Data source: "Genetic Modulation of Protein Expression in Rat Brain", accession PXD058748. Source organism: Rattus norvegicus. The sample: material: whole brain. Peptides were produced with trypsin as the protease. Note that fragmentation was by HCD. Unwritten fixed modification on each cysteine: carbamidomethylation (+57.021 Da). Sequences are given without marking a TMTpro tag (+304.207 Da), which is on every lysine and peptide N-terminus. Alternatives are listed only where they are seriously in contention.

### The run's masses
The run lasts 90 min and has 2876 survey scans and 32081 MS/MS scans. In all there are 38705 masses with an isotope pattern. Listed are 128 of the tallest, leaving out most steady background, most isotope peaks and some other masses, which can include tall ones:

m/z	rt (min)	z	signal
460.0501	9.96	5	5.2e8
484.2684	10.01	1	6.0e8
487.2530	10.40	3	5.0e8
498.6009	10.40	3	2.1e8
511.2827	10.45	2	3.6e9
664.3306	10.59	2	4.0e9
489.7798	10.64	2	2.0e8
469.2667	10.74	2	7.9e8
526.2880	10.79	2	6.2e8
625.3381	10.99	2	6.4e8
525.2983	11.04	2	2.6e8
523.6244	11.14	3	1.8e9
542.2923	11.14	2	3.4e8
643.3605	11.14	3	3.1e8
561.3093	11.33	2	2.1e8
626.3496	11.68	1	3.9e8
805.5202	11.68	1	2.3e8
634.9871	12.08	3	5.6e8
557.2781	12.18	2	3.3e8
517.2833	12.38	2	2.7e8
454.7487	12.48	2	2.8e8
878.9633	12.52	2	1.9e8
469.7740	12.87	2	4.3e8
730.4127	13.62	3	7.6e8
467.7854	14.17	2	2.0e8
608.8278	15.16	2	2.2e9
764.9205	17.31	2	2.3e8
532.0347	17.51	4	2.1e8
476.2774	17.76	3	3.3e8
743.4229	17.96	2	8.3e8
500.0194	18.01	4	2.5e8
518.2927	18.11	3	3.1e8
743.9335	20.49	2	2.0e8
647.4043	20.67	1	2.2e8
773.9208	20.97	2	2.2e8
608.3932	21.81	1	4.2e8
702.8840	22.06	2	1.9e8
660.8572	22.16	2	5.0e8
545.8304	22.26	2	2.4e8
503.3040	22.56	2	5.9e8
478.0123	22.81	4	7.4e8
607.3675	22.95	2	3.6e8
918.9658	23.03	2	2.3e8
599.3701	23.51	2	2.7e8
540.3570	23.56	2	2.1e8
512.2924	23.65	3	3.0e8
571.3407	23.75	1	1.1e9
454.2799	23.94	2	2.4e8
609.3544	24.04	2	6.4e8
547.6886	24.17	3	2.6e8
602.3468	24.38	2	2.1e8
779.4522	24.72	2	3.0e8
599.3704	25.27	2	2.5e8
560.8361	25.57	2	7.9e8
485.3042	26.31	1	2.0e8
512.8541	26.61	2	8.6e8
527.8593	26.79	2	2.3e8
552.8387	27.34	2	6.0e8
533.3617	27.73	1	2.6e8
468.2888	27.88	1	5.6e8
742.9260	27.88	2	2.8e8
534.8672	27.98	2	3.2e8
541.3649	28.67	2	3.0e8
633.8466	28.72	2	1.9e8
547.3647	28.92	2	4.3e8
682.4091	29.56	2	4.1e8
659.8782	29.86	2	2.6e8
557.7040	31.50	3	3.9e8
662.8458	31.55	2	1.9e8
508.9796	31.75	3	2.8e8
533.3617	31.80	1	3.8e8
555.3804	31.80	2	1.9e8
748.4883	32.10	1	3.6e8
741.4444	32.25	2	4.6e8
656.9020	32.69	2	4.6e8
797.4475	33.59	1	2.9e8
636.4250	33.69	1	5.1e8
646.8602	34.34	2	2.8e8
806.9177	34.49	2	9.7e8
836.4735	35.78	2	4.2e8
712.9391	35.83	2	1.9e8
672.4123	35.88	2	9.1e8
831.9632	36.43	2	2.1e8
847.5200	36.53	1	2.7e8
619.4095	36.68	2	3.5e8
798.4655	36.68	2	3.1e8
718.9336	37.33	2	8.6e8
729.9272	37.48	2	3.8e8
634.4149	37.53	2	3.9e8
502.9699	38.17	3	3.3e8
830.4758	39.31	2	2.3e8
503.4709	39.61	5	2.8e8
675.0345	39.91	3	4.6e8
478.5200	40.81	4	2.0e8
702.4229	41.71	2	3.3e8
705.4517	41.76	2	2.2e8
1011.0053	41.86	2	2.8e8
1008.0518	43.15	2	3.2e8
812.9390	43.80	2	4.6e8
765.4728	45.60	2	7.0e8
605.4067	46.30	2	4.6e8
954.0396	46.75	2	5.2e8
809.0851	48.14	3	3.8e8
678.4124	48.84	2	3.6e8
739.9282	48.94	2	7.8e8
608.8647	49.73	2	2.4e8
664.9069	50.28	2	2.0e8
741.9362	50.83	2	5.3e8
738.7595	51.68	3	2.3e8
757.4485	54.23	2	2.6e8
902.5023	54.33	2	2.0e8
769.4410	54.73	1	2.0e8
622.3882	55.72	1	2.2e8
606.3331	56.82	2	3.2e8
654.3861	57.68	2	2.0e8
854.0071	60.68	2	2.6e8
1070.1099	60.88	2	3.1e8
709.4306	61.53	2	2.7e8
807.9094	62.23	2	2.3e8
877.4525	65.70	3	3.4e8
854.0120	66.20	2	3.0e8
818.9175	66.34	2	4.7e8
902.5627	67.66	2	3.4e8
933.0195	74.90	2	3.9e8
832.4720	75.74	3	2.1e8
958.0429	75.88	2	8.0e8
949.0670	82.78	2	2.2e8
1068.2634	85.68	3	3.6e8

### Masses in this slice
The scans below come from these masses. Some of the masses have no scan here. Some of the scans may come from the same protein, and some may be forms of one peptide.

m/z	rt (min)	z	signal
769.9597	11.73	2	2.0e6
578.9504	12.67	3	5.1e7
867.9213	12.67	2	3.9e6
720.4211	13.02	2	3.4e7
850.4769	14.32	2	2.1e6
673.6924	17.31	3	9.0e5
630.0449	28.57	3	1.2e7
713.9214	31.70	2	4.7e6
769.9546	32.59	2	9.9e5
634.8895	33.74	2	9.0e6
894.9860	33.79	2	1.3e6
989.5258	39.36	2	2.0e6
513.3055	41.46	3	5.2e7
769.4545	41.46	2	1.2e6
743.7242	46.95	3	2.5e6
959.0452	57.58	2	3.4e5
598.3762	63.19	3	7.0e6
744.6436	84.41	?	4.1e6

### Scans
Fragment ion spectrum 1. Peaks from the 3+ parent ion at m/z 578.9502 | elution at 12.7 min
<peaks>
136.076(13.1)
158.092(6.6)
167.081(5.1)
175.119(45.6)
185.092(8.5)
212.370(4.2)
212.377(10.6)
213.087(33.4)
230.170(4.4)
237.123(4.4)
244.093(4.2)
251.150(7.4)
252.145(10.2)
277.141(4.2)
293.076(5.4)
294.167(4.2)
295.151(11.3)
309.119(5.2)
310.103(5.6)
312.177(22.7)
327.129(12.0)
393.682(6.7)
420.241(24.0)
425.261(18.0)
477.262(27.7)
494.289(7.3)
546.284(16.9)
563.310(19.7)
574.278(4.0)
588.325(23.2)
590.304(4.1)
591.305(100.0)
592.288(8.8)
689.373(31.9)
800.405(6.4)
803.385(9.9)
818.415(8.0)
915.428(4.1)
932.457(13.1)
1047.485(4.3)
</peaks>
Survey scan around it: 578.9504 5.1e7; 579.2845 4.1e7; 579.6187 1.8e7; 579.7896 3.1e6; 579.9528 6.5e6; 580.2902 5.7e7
Annotated peaks: y1 (175.119), y2 (312.177), y3 (425.261), y4 (588.325), y5 (689.373), y6 (818.415), y7 (932.457), y8 (1047.485), b1 (420.241), b2 (477.262), b3 (591.305), b5 (803.385), y1-NH3 (158.092), y2-H2O (294.167), y2-NH3 (295.151), y6-H2O (800.405), y7-NH3 (915.428), b3-NH3 (574.278), a3 (563.310), int PD-CO (185.092), int PD (213.087), int NE (244.093), int LH (251.150), int NPD (327.129), immonium Y (136.076)
Top candidate: DGNPDNETYLHR (confidence 99%)
Source protein: RNA helicase (Ddx19b, A0A8I6GAE6)

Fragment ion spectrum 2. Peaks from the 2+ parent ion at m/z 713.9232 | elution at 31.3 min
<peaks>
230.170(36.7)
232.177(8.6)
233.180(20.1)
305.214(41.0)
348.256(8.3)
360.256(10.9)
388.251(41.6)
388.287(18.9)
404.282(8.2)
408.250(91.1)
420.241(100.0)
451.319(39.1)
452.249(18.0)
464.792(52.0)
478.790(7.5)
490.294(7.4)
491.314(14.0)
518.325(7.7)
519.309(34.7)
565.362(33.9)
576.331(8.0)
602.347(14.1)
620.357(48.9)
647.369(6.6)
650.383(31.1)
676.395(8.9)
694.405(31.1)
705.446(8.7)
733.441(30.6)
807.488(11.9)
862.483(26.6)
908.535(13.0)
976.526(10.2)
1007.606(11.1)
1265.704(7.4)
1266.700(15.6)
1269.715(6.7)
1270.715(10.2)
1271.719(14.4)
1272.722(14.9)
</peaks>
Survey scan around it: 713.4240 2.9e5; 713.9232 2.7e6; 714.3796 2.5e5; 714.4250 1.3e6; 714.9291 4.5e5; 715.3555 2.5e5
Annotated peaks: y1 (451.319), y2 (565.362), y3 (694.405), y4 (807.488), y5 (908.535), y6 (1007.606), b1 (420.241), b2 (519.309), b3 (620.357), b4 (733.441), b5 (862.483), b6 (976.526), y3-H2O (676.395), b3-H2O (602.347), a2 (491.314), a4 (705.446), cleaved tag (305.214)
Top candidate: DVTIENK (confidence 99%)
Source protein: SEC14 domain and spectrin repeat-containing protein 1 (Sestd1, B5DFL9)

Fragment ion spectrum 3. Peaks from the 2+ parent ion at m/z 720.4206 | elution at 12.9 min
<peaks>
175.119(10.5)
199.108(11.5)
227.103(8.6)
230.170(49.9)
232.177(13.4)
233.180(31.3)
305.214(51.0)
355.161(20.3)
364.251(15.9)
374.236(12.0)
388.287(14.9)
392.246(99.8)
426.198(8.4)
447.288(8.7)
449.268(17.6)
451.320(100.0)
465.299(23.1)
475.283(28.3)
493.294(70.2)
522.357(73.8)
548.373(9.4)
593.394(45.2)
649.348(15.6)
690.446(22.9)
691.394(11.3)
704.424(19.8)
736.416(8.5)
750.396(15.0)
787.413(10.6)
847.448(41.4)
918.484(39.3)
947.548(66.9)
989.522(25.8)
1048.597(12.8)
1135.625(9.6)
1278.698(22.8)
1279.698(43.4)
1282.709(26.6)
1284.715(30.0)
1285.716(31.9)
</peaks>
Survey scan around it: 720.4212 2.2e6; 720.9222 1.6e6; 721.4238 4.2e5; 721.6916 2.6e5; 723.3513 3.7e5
Annotated peaks: y1 (451.320), y2 (522.357), y3 (593.394), y4 (690.446), y7 (1048.597), b1 (392.246), b3 (649.348), b4 (750.396), b5 (847.448), b6 (918.484), b7 (989.522), a1 (364.251), int TP (199.108), cleaved tag (305.214)
Top candidate: SQETPAAK (confidence 99%)
Source protein: U1 small nuclear ribonucleoprotein A (Snrpa, A0A9K3Y6T2)

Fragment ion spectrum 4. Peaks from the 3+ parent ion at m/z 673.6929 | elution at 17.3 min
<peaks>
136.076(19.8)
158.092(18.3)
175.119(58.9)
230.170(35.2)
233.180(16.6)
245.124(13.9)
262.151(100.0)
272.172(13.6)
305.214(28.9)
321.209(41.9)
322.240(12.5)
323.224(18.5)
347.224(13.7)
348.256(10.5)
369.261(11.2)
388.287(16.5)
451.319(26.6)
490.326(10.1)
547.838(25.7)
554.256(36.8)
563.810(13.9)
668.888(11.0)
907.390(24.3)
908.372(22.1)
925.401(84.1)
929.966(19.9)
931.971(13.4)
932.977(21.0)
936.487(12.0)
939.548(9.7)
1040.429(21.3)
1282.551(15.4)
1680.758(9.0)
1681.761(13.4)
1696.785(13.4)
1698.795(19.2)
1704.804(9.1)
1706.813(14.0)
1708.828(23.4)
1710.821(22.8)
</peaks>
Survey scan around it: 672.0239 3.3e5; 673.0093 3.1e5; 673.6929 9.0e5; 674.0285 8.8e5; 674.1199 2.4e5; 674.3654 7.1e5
Annotated peaks: y1 (175.119), y2 (262.151), y4 (554.256), y7 (925.401), y8 (1040.429), y10 (1282.551), b1(2+) (369.261), b3(2+) (490.326), b4(2+) (547.838), b6(2+) (668.888), y1-NH3 (158.092), y2-NH3 (245.124), y7-H2O (907.390), y7-NH3 (908.372), immonium Y (136.076), cleaved tag (305.214)
Top candidate: KLEDQNEYESR (confidence 99%)
Source protein: Oxysterol-binding protein (Osbpl9, A0A8I6ANM6)

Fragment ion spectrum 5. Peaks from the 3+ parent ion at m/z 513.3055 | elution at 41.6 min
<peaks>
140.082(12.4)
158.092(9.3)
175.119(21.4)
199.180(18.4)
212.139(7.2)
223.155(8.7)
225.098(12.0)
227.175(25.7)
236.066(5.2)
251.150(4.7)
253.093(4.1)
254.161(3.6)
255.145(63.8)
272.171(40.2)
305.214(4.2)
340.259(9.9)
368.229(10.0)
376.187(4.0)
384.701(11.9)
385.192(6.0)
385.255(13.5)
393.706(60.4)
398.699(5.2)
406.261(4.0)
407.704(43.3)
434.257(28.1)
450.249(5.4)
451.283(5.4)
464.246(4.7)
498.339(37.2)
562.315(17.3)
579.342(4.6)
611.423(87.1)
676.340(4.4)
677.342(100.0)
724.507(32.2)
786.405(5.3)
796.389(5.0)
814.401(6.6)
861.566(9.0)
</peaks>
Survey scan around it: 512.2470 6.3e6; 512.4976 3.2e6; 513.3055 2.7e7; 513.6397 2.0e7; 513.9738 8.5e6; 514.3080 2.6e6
Annotated peaks: y1 (175.119), y2 (272.171), y3 (385.255), y4 (498.339), y5 (611.423), y6 (724.507), y7 (861.566), b1 (434.257), b2 (562.315), b3 (677.342), b4 (814.401), b4(2+) (407.704), b5(2+) (464.246), y1-NH3 (158.092), y2-H2O (254.161), y2-NH3 (255.145), y3-NH3 (368.229), b4-H2O (796.389), b4-H2O(2+) (398.699), a1 (406.261), a4 (786.405), int II-CO (199.180), int HI-CO (223.155), int DH-CO (225.098), int II (227.175), int HI (251.150), int DH (253.093), int III (340.259), cleaved tag (305.214)
Top candidate: EQDHIIIIPR (confidence 99%)
Source protein: Gamma-adducin (Add3, Q62847)

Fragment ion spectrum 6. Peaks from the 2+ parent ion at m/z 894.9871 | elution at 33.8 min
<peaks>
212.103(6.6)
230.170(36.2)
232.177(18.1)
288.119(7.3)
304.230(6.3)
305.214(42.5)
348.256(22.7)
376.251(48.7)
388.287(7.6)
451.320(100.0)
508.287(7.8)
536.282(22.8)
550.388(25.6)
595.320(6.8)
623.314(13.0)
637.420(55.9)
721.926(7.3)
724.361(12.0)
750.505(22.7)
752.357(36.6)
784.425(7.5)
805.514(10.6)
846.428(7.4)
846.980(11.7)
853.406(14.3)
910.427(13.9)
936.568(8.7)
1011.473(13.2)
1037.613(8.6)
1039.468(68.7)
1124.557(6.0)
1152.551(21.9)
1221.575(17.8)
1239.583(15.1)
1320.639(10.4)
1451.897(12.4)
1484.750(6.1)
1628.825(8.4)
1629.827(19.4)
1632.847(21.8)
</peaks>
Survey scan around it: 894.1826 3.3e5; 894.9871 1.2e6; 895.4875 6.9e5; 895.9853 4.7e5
Annotated peaks: y1 (451.320), y2 (550.388), y3 (637.420), y4 (750.505), y6 (936.568), y7 (1037.613), b1 (376.251), b2 (536.282), b3 (623.314), b4 (752.357), b5 (853.406), b6 (910.427), b7 (1039.468), b8 (1152.551), b9 (1239.583), b9-H2O (1221.575), b10-H2O (1320.639), a1 (348.256), a2 (508.287), a3 (595.320), a4 (724.361), a7 (1011.473), a8 (1124.557), int ETG (288.119), cleaved tag (305.214)
Top candidate: ACSETGEISVK (confidence 99%)
Source protein: Mitochondria-localized glutamic acid-rich protein (Mgarp, D4A4W7)

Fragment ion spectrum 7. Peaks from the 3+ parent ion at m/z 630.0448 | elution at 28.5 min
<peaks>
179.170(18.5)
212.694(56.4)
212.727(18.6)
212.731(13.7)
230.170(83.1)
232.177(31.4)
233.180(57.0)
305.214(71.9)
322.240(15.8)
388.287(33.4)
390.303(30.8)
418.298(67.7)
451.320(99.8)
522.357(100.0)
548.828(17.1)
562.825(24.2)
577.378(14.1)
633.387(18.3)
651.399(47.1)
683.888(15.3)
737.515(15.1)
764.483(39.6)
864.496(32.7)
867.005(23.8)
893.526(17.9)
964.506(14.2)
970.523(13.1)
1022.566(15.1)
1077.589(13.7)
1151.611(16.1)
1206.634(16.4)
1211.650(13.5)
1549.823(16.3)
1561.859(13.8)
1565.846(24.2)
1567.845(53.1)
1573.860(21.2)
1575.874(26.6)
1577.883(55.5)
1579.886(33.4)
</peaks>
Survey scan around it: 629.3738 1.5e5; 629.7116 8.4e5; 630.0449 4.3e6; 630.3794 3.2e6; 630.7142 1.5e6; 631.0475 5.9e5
Annotated peaks: y1 (451.320), y2 (522.357), y3 (651.399), y4 (764.483), y5 (893.526), y6 (1022.566), y7 (1151.611), b1 (737.515), b4(2+) (562.825), b6(2+) (683.888), y3-H2O (633.387), cleaved tag (305.214)
Top candidate: KEEELEAK (confidence 99%)
Source protein: Actin-associated protein FAM107A (Fam107a, M0R3K6)

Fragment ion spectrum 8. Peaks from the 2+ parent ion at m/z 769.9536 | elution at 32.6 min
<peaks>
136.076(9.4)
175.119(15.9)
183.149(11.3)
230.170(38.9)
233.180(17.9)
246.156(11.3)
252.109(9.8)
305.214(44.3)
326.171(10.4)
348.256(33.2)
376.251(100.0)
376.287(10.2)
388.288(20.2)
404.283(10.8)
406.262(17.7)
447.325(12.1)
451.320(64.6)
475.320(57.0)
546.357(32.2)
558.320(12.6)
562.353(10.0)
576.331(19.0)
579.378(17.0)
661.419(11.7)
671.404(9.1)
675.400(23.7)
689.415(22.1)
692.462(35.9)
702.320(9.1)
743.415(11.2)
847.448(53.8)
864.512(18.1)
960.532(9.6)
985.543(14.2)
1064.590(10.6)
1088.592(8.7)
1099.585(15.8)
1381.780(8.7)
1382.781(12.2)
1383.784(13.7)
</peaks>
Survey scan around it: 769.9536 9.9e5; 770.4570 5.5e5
Annotated peaks: y1 (451.320), y2 (579.378), y3 (692.462), y5 (864.512), y7 (1064.590), b1 (376.251), b2 (475.320), b3 (546.357), b4 (675.400), b6 (847.448), b7 (960.532), b8 (1088.592), y2-NH3 (562.353), a1 (348.256), a2 (447.325), cleaved tag (305.214)
Top candidate: AVAEGDLQK (confidence 99%)
Source protein: Ac2-233 (Igtp, Q7TPJ1)

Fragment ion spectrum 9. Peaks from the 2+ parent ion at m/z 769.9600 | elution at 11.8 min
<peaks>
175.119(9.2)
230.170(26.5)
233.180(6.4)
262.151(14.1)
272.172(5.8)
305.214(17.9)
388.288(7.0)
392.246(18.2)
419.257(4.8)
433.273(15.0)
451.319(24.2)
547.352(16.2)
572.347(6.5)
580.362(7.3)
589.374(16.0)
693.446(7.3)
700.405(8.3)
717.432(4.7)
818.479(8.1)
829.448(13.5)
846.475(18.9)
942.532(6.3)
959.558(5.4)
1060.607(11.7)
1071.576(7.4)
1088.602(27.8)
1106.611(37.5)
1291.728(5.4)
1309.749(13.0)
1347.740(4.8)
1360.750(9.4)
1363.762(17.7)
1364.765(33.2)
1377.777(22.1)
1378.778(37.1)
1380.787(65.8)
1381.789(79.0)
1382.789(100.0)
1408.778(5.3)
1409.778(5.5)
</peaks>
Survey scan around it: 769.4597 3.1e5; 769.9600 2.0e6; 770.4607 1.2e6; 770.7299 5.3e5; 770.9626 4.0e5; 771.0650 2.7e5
Annotated peaks: y1 (451.319), y2 (580.362), y3 (693.446), b1 (433.273), b2 (589.374), b3 (717.432), b4 (846.475), b5 (959.558), b6 (1088.602), b2-NH3 (572.347), b3-NH3 (700.405), b4-NH3 (829.448), b5-NH3 (942.532), b6-NH3 (1071.576), a4 (818.479), a6 (1060.607), cleaved tag (305.214)
Top candidate: QRQELEK (confidence 95%)
Source protein: Myosin-9 (Myh9, Q62812) (or a close relative)

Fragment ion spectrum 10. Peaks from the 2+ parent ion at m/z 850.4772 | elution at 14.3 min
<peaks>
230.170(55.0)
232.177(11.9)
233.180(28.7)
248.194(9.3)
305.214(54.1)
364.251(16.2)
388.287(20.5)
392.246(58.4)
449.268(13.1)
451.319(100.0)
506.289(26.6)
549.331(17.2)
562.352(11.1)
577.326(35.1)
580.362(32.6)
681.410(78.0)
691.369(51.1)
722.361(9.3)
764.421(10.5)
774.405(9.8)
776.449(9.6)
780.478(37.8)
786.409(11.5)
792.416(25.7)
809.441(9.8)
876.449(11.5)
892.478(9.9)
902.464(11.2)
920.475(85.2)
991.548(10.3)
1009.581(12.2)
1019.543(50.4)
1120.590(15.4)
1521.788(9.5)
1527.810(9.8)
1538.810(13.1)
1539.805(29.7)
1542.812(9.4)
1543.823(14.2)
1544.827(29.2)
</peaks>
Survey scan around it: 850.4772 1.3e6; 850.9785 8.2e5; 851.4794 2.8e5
Annotated peaks: y1 (451.319), y2 (580.362), y3 (681.410), y4 (780.478), y6 (1009.581), b1 (392.246), b2 (449.268), b3 (506.289), b4 (577.326), b5 (691.369), b6 (792.416), b7 (920.475), b8 (1019.543), b9 (1120.590), y2-H2O (562.352), b6-H2O (774.405), b7-H2O (902.464), a1 (364.251), a4 (549.331), a6 (764.421), a7 (892.478), a8 (991.548), cleaved tag (305.214)
Top candidate: SGGANTQVTEK (confidence 99%)
Source protein: HECT-type E3 ubiquitin transferase (Hecw1, A6K9C4)

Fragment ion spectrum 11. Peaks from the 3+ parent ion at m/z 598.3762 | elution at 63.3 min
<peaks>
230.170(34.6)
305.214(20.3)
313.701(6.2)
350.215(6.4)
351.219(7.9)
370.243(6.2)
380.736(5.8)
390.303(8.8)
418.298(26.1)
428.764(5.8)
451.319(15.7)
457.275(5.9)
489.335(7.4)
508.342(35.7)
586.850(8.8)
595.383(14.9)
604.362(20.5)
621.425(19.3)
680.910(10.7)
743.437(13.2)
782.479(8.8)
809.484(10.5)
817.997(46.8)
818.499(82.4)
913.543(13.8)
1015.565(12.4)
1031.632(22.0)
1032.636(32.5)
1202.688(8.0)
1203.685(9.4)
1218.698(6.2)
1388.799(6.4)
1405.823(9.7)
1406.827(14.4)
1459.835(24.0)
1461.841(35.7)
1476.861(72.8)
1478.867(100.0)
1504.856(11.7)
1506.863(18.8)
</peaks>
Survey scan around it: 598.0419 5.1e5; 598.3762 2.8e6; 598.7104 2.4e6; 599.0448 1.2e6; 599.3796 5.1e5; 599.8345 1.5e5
Annotated peaks: y1 (451.319), y2 (508.342), y3 (621.425), y8(2+) (595.383), b1 (418.298), b2 (489.335), b3 (604.362), b4(2+) (380.736), b8(2+) (586.850), b4-NH3 (743.437), b5-NH3(2+) (428.764), b6-NH3 (913.543), b6-NH3(2+) (457.275), a1 (390.303), cleaved tag (305.214)
Top candidate: IADRLGLELGK (confidence 99%)
Source protein: Ribose-phosphate pyrophosphokinase 1 (Prps1, P60892)

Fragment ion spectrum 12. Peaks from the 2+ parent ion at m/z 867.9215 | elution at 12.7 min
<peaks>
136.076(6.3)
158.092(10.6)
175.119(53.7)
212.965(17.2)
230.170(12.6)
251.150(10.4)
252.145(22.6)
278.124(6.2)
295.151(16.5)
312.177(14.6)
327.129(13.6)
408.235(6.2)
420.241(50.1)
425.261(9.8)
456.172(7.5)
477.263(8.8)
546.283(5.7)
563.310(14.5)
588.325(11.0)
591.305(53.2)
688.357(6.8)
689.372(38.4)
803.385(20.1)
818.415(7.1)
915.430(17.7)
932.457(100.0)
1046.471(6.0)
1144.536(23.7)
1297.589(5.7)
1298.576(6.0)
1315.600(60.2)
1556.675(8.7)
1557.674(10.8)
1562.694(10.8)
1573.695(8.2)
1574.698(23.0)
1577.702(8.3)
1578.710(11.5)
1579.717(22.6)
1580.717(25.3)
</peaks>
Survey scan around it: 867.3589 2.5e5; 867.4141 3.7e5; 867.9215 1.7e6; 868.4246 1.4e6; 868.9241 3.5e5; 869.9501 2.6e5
Same neutral mass as scan 1, at another charge and at about the same time. Recurring here: scan 1's b5, y1, y2, y3, y4, y5, y6 and y7.
Annotated peaks: y1 (175.119), y2 (312.177), y3 (425.261), y4 (588.325), y5 (689.372), y6 (818.415), y7 (932.457), y9 (1144.536), y11 (1315.600), b1 (420.241), b2 (477.263), b3 (591.305), b4 (688.357), b5 (803.385), b7 (1046.471), y1-NH3 (158.092), y2-NH3 (295.151), y3-NH3 (408.235), y7-NH3 (915.430), y11-H2O (1297.589), y11-NH3 (1298.576), a3 (563.310), int LH (251.150), int NPD (327.129), int PDNE (456.172), immonium Y (136.076)
Top candidate: DGNPDNETYLHR (confidence 99%)
Source protein: RNA helicase (Ddx19b, A0A8I6GAE6)

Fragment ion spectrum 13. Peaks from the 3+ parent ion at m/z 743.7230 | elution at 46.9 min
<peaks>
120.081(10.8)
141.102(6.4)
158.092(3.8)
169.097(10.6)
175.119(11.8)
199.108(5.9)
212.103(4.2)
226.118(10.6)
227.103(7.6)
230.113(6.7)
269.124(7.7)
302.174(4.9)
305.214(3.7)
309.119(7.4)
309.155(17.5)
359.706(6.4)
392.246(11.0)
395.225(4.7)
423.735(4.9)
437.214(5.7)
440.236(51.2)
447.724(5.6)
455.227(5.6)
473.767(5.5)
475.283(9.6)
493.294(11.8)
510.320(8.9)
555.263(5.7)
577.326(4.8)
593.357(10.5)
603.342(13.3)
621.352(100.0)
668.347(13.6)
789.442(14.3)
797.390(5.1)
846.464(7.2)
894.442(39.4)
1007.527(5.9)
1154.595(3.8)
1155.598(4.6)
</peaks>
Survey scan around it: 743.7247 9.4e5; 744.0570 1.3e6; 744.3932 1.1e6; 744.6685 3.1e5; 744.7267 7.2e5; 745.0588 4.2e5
Annotated peaks: y1 (175.119), y3 (440.236), y4 (555.263), y5 (668.347), y6 (797.390), y7 (894.442), y7(2+) (447.724), y8 (1007.527), y9 (1154.595), b1 (392.246), b2 (493.294), b3 (621.352), b5 (789.442), b6 (846.464), y1-NH3 (158.092), b2-H2O (475.283), b3-H2O (603.342), a3 (593.357), int PA-CO (141.102), int PA (169.097), int PE-CO (199.108), int TQ-H2O (212.103), int QP (226.118), int PE (227.103), int TQ (230.113), int PAGTQ (455.227), immonium F (120.081), cleaved tag (305.214), y9+i (1155.598)
Top candidate: STQPAGTQFLPELDHQR (confidence 99%)
Source protein: PAXX, non-homologous end joining factor (Paxx, A0A0G2QC22)

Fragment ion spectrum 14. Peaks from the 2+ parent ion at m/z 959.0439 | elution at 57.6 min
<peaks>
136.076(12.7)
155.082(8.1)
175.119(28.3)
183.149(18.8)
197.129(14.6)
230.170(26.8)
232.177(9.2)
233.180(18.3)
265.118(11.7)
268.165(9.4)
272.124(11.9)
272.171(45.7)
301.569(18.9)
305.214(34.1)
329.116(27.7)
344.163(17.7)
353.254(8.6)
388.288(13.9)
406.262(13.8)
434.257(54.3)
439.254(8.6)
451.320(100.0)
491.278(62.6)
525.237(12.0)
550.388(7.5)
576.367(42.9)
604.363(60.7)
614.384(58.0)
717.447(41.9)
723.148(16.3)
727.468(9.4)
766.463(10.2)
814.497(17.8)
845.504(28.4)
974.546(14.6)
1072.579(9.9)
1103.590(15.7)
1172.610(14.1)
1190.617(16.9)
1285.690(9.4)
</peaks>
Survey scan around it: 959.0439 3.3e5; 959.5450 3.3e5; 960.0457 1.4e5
Annotated peaks: y1 (451.320), y2 (614.384), y3 (727.468), y4 (814.497), y6 (1072.579), b1 (434.257), b2 (491.278), b3 (604.363), b4 (717.447), b5 (845.504), b6 (974.546), b7 (1103.590), b8 (1190.617), b8-H2O (1172.610), b9-H2O (1285.690), a1 (406.262), a3 (576.367), immonium Y (136.076), cleaved tag (305.214)
Top candidate: EGILQEESIYK (confidence 99%)
Source protein: FYVE and coiled-coil domain-containing protein 1 (Fyco1, D3Z9D2)

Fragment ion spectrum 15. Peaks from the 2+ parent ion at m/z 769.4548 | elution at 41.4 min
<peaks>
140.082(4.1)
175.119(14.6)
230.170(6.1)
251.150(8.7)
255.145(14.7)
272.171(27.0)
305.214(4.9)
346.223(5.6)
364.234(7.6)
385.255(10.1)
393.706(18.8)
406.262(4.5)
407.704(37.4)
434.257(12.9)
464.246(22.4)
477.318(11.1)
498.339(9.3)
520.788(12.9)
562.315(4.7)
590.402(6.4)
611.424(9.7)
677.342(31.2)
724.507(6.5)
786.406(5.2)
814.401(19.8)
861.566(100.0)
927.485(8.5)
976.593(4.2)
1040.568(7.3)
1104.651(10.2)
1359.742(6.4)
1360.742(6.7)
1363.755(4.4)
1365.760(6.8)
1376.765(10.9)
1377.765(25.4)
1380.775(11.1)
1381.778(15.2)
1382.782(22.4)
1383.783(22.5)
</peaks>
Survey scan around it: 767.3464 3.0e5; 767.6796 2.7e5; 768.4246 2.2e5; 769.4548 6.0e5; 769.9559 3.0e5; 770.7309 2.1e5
Same neutral mass as scan 5, at another charge and at about the same time. The peaks in common include that scan's b5(2+), y1, y2, y3, y4, y5, y6 and y7.
Annotated peaks: y1 (175.119), y2 (272.171), y3 (385.255), y4 (498.339), y5 (611.424), y6 (724.507), y7 (861.566), y8 (976.593), y9 (1104.651), b1 (434.257), b2 (562.315), b3 (677.342), b4 (814.401), b5 (927.485), b5(2+) (464.246), b6 (1040.568), b6(2+) (520.788), y2-NH3 (255.145), a1 (406.262), a4 (786.406), int HI (251.150), int HII (364.234), int HIII (477.318), cleaved tag (305.214)
Top candidate: EQDHIIIIPR (confidence 99%)
Source protein: Gamma-adducin (Add3, Q62847)

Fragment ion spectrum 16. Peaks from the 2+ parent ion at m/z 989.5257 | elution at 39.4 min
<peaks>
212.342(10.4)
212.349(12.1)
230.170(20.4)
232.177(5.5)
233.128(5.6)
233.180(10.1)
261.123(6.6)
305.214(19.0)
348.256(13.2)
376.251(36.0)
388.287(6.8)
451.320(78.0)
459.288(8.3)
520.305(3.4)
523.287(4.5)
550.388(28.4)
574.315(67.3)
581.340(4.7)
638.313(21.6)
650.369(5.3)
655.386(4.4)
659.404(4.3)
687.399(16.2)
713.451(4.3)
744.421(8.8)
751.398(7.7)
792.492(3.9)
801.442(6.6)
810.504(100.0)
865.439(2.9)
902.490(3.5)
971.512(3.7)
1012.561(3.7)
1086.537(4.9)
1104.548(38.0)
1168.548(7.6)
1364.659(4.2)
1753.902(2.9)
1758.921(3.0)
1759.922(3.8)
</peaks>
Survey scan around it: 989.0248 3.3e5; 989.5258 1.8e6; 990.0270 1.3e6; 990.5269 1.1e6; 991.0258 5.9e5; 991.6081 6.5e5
Annotated peaks: y1 (451.320), y2 (550.388), y3 (713.451), y4 (810.504), y6 (1012.561), b1 (376.251), b2 (523.287), b3 (638.313), b4 (751.398), b6 (865.439), b9 (1168.548), y4-H2O (792.492), b2-CH4SO (459.288), b3-CH4SO (574.315), b4-CH4SO (687.399), b5-CH4SO (744.421), b6-CH4SO (801.442), b7-CH4SO (902.490), b9-CH4SO (1104.548), b11-CH4SO (1364.659), a1 (348.256), int PY-CO (233.128), int PY (261.123), cleaved tag (305.214)
Top candidate: AM[Oxidation]DIGGTSDPYVK (confidence 99%)
Source protein: Isoform 2 of Synaptotagmin-7 (Syt7, Q62747-2) (or a close relative)

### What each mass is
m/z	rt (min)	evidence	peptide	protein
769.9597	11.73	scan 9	QRQELEK	Myh9 (or a close relative)
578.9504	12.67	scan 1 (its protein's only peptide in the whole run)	DGNPDNETYLHR	Ddx19b (rests on one peptide)
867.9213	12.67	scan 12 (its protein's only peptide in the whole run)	DGNPDNETYLHR	Ddx19b (rests on one peptide)
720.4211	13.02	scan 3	SQETPAAK	Snrpa
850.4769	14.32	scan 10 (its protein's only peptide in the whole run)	SGGANTQVTEK	Hecw1 (rests on one peptide)
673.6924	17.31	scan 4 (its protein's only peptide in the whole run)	KLEDQNEYESR	Osbpl9 (rests on one peptide)
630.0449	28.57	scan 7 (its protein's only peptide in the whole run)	KEEELEAK	Fam107a (rests on one peptide)
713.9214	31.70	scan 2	DVTIENK	Sestd1
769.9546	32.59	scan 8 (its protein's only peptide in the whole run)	AVAEGDLQK	Igtp (rests on one peptide)
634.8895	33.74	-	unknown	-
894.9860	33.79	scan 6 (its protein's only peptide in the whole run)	ACSETGEISVK	Mgarp (rests on one peptide)
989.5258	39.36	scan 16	AM[Oxidation]DIGGTSDPYVK	Syt7 (or a close relative)
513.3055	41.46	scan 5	EQDHIIIIPR	Add3
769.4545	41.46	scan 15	EQDHIIIIPR	Add3
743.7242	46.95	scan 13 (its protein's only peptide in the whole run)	STQPAGTQFLPELDHQR	Paxx (rests on one peptide)
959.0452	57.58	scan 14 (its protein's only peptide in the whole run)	EGILQEESIYK	Fyco1 (rests on one peptide)
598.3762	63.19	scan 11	IADRLGLELGK	Prps1
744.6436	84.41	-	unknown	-